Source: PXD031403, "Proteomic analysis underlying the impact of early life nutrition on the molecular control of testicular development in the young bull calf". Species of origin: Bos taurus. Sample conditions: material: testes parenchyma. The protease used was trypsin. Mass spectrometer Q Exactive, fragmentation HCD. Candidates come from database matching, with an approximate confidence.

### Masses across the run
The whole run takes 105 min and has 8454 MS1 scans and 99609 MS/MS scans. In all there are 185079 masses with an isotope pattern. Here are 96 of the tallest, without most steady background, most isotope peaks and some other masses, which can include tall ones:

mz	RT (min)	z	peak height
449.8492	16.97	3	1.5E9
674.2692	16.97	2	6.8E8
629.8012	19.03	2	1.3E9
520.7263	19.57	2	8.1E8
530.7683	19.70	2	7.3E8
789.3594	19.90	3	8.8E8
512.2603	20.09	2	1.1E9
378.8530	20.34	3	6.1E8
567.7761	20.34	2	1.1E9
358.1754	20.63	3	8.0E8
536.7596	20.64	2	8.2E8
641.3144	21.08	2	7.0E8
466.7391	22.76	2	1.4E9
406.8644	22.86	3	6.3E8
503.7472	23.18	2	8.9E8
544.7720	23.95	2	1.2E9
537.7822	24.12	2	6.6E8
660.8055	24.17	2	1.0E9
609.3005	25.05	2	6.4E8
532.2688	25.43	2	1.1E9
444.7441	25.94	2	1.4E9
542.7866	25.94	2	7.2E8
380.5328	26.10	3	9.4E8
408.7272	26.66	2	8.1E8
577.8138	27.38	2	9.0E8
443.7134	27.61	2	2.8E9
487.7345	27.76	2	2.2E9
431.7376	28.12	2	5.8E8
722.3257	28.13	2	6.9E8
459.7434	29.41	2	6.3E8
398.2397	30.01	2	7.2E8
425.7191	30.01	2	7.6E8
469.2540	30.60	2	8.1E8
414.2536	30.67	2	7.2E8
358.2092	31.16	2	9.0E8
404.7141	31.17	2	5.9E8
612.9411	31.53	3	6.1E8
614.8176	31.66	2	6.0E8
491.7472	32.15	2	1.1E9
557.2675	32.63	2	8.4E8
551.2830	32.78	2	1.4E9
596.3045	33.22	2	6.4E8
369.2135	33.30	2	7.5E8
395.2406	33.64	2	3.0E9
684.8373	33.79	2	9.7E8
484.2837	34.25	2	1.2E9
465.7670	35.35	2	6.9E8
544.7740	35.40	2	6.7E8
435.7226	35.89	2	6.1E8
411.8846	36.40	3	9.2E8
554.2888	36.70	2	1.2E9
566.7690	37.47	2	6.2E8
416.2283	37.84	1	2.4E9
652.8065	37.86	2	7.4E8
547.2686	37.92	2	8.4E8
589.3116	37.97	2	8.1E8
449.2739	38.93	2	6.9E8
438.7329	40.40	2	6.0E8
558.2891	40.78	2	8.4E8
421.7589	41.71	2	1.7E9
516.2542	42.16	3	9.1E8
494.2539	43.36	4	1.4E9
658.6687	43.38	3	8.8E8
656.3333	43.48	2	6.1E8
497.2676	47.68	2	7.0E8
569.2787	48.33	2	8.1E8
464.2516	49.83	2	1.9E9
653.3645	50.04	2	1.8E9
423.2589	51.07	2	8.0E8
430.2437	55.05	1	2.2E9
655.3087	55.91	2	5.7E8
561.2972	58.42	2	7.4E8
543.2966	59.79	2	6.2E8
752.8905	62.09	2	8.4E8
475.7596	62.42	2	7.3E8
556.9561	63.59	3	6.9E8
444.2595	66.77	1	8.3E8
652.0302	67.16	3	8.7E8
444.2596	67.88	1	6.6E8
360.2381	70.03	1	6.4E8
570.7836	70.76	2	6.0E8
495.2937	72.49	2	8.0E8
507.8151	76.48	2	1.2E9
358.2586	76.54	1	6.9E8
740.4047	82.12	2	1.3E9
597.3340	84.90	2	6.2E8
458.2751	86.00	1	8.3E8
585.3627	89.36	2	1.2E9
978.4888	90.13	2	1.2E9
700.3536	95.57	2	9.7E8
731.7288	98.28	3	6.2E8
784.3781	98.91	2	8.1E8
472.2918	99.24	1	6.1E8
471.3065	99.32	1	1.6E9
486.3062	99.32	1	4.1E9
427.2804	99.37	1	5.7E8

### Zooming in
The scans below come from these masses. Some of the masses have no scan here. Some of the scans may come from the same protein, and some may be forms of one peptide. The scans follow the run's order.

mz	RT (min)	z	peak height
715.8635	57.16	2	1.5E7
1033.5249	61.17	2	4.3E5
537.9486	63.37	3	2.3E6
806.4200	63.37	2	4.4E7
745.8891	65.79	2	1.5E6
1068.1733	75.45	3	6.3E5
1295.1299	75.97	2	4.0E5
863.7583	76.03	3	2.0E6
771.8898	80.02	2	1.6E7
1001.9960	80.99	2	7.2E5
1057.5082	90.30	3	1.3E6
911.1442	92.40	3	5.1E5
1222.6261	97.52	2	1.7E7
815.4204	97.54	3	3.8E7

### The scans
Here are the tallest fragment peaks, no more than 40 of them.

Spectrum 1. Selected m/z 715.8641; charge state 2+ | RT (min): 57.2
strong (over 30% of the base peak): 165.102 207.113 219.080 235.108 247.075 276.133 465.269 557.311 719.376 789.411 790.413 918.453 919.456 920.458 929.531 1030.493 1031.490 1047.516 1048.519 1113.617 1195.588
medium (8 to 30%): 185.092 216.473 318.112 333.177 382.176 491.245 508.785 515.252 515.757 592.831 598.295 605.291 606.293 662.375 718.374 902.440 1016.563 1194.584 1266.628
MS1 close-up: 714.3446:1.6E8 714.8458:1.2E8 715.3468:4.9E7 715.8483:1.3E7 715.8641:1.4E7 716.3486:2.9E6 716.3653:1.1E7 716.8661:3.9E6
What each peak is:
662.38,y6
929.53,y9
465.27,y9++
1016.56,y10
508.79,y10++
1113.62,y11
557.31,y11++
592.83,y12++
247.08,b2
318.11,b3
219.08,a2
Peptide: DMAPSPGIETTLAK
How sure: highly likely
Source protein: Microtubule-associated protein 4 (MAP4, P36225)
Probably co-isolated: YAFQEALNSAGEK, charge 2, m/z 714.34; its peaks: b2 235.11, y3 333.18, b3 382.18, y5 491.25, y6 605.29, y7 718.37, y8 789.41, y9 918.45

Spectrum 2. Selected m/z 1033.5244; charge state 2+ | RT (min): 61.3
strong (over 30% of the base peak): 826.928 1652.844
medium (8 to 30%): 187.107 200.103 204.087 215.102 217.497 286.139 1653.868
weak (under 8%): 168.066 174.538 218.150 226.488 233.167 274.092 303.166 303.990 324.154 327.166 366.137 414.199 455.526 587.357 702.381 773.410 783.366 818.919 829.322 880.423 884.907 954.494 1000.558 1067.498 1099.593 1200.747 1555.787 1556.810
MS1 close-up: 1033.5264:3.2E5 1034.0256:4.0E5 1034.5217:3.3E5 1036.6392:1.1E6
What each peak is:
218.15,y2
587.36,y6
702.38,y7
773.41,y8
1000.56,y10
1099.59,y11
1555.79,y15
1652.84,y16
826.93,y16++
215.10,b2
286.14,b3
414.20,b4
187.11,a2
200.10,int. AQ
324.15,int. PPE
Peptide: DVAQPPETEVNLAN(deam)NAALAK
How sure: highly likely
Next best: DVAQPPETEVNLANN(deam)AALAK [less likely]
The fragments leave the site open.
Source protein: Microtubule-associated protein 4 (MAP4, P36225)

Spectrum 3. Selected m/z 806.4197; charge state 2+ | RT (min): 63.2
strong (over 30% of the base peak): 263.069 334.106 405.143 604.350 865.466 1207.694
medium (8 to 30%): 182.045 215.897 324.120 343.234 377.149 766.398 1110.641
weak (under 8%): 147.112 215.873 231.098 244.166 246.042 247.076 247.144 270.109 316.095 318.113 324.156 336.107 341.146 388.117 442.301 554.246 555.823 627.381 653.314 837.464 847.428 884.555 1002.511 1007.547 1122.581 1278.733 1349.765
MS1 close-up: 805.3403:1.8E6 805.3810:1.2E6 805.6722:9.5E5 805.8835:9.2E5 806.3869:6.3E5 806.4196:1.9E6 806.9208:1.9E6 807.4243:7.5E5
What each peak is:
147.11,y1
343.23,y3
442.30,y4
1110.64,y10
555.82,y10++
1207.69,y11
604.35,y11++
1278.73,y12
1349.77,y13
263.07,b2
334.11,b3
405.14,b4
270.11,b3-CH4SO
316.10,b3-H2O
341.15,b4-CH4SO
377.15,a4
231.10,int. ET
324.16,int. PPE
554.25,int. PPETE
653.31,int. PPETEV
Peptide: DM(ox)AAPPETEVIVPVK
How sure: almost certain
Source protein: Microtubule-associated protein 4 (MAP4, P36225)

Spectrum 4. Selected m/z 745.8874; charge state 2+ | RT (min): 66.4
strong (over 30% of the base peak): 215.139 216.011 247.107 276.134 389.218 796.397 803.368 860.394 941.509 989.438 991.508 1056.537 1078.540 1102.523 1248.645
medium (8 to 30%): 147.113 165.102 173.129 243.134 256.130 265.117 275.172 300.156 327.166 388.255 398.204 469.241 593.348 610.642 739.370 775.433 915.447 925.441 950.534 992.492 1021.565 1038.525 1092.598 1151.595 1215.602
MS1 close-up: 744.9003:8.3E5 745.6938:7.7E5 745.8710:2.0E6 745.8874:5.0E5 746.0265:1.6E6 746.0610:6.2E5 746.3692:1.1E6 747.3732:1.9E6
What each peak is:
775.43,y7
991.51,y9
1078.54,y10
1248.65,y12
243.13,b2
300.16,b3
215.14,a2
Peptide: EIGLSSETEVALSR
How sure: highly likely
Source protein: Microtubule-associated protein 4 (MAP4, P36225)
Probably co-isolated: FQLLEGPPETM(ox)GR, charge 2, m/z 745.87; its peaks: b2 276.13, b3 389.22, y7 803.37, y8 860.39, y9 989.44, y10 1102.52, y11 1215.60

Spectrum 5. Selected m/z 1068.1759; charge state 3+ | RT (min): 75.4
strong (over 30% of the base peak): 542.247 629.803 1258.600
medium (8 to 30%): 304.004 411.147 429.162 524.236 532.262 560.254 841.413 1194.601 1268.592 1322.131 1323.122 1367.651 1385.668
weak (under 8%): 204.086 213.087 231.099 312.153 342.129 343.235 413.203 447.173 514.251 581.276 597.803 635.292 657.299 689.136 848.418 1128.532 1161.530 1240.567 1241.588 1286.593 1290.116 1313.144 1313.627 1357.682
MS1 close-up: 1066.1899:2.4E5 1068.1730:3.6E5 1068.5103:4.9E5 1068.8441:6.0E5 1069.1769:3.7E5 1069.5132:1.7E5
What each peak is:
343.24,y3
848.42,y7
581.28,y10++
1258.60,y11
629.80,y11++
1357.68,y12
1322.13,y25++
231.10,b2
447.17,b4
560.25,b5
524.24,y9-NH3++
1194.60,y11-CH4SO
1241.59,y11-NH3
597.80,y11-CH4SO++
1313.63,y25-NH3++
213.09,b2-H2O
342.13,b3-H2O
429.16,b4-H2O
542.25,b5-H2O
532.26,a5
Peptide: ETESIPPVTM(ox)DLASAEGTVPPTDQEM(ox)TPVK
How sure: highly likely
Source protein: Microtubule-associated protein 4 (MAP4, P36225)

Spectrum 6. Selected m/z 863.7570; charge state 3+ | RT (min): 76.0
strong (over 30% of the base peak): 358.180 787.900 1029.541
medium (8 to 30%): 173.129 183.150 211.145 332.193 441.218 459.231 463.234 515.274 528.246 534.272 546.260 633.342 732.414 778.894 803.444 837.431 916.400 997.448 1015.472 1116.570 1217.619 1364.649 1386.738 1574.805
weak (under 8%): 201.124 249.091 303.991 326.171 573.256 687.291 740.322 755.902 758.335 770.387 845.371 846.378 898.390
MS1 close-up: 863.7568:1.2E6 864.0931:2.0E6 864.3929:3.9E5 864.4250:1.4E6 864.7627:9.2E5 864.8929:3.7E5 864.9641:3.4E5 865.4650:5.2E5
What each peak is:
332.19,y3
463.23,y4
534.27,y5
633.34,y6
732.41,y7
803.44,y8
1029.54,y10
515.27,y10++
1116.57,y11
1217.62,y12
1364.65,y13
1574.81,y15
787.90,y15++
837.43,y16++
201.12,b2
573.26,b5
758.34,b7
845.37,b8
916.40,b9
1015.47,b10
755.90,y15-CH4SO++
778.89,y15-H2O++
740.32,b7-H2O
898.39,b9-H2O
997.45,b10-H2O
173.13,a2
183.15,int. PL-CO
211.15,int. PL
249.09,int. M(ox)T
358.18,int. PLM(ox)
459.23,int. PLM(ox)T
546.26,int. PLM(ox)TS
Peptide: SLQDEGQSAVPLM(ox)TSPEAVVAMGQK
How sure: almost certain
Source protein: Microtubule-associated protein 4 (MAP4, P36225)

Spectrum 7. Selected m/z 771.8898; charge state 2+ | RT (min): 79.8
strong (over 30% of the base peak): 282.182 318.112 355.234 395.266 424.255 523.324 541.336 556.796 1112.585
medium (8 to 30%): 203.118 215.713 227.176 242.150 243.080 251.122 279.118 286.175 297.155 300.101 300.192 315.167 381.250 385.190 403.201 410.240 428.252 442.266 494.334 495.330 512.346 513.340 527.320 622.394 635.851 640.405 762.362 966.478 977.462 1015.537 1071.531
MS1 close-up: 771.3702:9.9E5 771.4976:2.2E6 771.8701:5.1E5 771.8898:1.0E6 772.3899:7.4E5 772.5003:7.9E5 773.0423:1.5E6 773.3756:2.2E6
What each peak is:
1015.54,y9
1112.59,y10
556.80,y10++
318.11,b3
541.34,y5-H2O
243.08,b2-H2O
300.10,b3-H2O
Peptide: EMGLPPETEAILDK
How sure: about even
Source protein: Microtubule-associated protein 4 (MAP4, P36225), if the peptide is right

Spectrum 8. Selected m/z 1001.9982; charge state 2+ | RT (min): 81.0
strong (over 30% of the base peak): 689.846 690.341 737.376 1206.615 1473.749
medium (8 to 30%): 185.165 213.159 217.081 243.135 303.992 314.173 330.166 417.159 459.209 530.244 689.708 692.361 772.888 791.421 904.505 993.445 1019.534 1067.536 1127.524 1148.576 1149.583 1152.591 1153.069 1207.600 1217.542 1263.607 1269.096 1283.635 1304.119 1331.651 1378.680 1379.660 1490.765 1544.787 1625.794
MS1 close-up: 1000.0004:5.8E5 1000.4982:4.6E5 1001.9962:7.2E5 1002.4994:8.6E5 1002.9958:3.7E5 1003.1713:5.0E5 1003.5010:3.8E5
What each peak is:
692.36,y6
791.42,y7
904.51,y8
1019.53,y9
1148.58,y10
1263.61,y11
1473.75,y13
737.38,y13++
1544.79,y14
772.89,y14++
217.08,b2
330.17,b3
459.21,b4
530.24,b5
185.17,int. IV-CO
213.16,int. IV
243.14,int. EI
314.17,int. IEA
1149.58,y10 13C
Peptide: SEIEAPLDEDIVSSTEIR
How sure: almost certain
Source protein: Microtubule-associated protein 4 (MAP4, P36225)

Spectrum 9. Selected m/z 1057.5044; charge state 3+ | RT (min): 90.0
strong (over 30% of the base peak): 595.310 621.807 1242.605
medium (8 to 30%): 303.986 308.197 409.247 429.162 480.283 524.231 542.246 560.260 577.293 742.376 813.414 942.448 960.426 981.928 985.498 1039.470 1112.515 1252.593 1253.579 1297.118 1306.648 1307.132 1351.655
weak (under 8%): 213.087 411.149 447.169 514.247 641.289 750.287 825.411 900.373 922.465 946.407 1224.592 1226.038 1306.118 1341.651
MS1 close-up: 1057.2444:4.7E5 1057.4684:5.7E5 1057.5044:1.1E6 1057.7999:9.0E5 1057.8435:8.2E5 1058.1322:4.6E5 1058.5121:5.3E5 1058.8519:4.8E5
Against scan 5, the neutral mass is about 32.01 Da lighter. The peaks in common include scan 5's b4 and b5. Shifted by that mass, divided by the ion's charge: that scan's y25++ to 1306.12.
What each peak is:
1242.61,y11
621.81,y11++
1341.65,y12
1306.12,y25++
447.17,b4
560.26,b5
1224.59,y11-H2O
1297.12,y25-H2O++
213.09,b2-H2O
429.16,b4-H2O
542.25,b5-H2O
308.20,int. IPP
Peptide: ETESIPPVTMDLASAEGTVPPTDQEMTPVK
How sure: about even
Source protein: Microtubule-associated protein 4 (MAP4, P36225), if the peptide is right

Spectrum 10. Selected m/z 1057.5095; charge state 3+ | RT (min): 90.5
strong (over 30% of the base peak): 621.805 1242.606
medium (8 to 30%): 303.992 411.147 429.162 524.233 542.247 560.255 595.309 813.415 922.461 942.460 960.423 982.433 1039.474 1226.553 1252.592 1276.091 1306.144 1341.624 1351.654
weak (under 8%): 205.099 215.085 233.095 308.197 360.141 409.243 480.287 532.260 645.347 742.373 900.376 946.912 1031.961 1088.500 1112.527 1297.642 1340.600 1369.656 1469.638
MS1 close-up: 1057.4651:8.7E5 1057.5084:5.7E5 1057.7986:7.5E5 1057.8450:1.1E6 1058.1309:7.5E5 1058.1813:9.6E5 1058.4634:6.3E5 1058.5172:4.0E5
What each peak is:
1242.61,y11
621.81,y11++
1306.14,y25++
360.14,b3
560.26,b5
429.16,b4-H2O
542.25,b5-H2O
532.26,a5
205.10,int. TM-CO
215.09,int. TM-H2O
233.10,int. TM
308.20,int. IPP
Peptide: ETESIPPVTMDLASAEGTVPPTDQEMTPVK
How sure: about even
Source protein: Microtubule-associated protein 4 (MAP4, P36225), if the peptide is right

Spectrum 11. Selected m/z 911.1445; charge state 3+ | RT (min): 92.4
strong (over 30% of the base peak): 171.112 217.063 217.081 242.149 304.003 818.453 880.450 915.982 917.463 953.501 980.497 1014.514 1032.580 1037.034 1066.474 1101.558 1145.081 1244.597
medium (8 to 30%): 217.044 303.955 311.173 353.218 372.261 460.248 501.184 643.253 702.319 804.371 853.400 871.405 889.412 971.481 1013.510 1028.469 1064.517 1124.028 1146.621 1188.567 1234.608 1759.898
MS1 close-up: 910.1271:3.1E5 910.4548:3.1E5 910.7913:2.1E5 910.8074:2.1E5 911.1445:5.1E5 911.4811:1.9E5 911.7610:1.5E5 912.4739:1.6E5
What each peak is:
1759.90,y16
880.45,y16++
915.98,y17++
980.50,y18++
1037.03,y19++
1101.56,y20++
1145.08,y21++
171.11,b2
242.15,b3
971.48,y18-H2O++
311.17,b4-H2O
953.50,b10-H2O
217.08,int. SE
Peptide: VAASLSEIEAPLDEDIVSSTEIRSAK via the M+1 peak
How sure: highly likely
Source protein: Microtubule-associated protein 4 (MAP4, P36225)

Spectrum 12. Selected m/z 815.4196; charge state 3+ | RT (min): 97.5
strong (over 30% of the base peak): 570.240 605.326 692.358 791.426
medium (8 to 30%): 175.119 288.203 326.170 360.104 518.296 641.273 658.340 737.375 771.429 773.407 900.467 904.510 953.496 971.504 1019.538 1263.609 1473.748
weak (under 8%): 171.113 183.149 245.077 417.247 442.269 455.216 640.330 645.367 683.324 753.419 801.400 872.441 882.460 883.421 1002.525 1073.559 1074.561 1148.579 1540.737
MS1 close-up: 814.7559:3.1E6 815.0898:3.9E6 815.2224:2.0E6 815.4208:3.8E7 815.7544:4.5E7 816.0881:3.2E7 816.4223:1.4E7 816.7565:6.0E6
Compared with scan 8, the neutral mass is about 441.26 Da heavier. The peaks in common include that scan's y6, y7, y8, y9, y10, y11, y13 and y13++. Shifted by that mass: that scan's b2 to 658.34 (b7 here), b3 to 771.43 (b8 here), b4 to 900.47 (b9 here), b5 to 971.50 (b10 here).
What each peak is:
175.12,y1
288.20,y2
417.25,y3
518.30,y4
605.33,y5
692.36,y6
791.43,y7
904.51,y8
1019.54,y9
1148.58,y10
1263.61,y11
1473.75,y13
737.38,y13++
171.11,b2
442.27,b5
658.34,b7
771.43,b8
900.47,b9
971.50,b10
1540.74,b15
640.33,b7-H2O
753.42,b8-H2O
882.46,b9-H2O
953.50,b10-H2O
245.08,int. DE
326.17,int. PLD
360.10,int. DED
455.22,int. PLDE
570.24,int. PLDED
683.32,int. PLDEDI
Peptide: VAASLSEIEAPLDEDIVSSTEIR
How sure: almost certain
Source protein: Microtubule-associated protein 4 (MAP4, P36225)

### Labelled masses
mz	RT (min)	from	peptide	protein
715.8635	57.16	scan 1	DMAPSPGIETTLAK	MAP4
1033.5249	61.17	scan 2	DVAQPPETEVNLAN(deam)NAALAK (site uncertain)	MAP4
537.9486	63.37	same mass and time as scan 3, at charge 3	DM(ox)AAPPETEVIVPVK	MAP4
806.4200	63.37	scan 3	DM(ox)AAPPETEVIVPVK	MAP4
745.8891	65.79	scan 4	EIGLSSETEVALSR	MAP4
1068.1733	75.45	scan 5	ETESIPPVTM(ox)DLASAEGTVPPTDQEM(ox)TPVK	MAP4
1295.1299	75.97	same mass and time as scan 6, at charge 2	SLQDEGQSAVPLM(ox)TSPEAVVAMGQK	MAP4
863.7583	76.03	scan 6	SLQDEGQSAVPLM(ox)TSPEAVVAMGQK	MAP4
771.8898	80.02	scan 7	EMGLPPETEAILDK (uncertain)	MAP4, if the peptide is right
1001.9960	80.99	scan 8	SEIEAPLDEDIVSSTEIR	MAP4
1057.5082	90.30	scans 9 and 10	ETESIPPVTMDLASAEGTVPPTDQEMTPVK (uncertain)	MAP4, if the peptide is right
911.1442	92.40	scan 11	VAASLSEIEAPLDEDIVSSTEIRSAK via the M+1 peak	MAP4
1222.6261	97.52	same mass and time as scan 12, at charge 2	VAASLSEIEAPLDEDIVSSTEIR	MAP4
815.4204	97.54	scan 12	VAASLSEIEAPLDEDIVSSTEIR	MAP4

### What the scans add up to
- Scans 1, 2, 3, 4, 5, 6, 8, 11 and 12: 9 peptides of Microtubule-associated protein 4 (MAP4, P36225). These scans cover residues 353-422, 437-465, 508-527 and 558-582 of its 1072 residues. Scans 7, 9 and 10 may belong here too.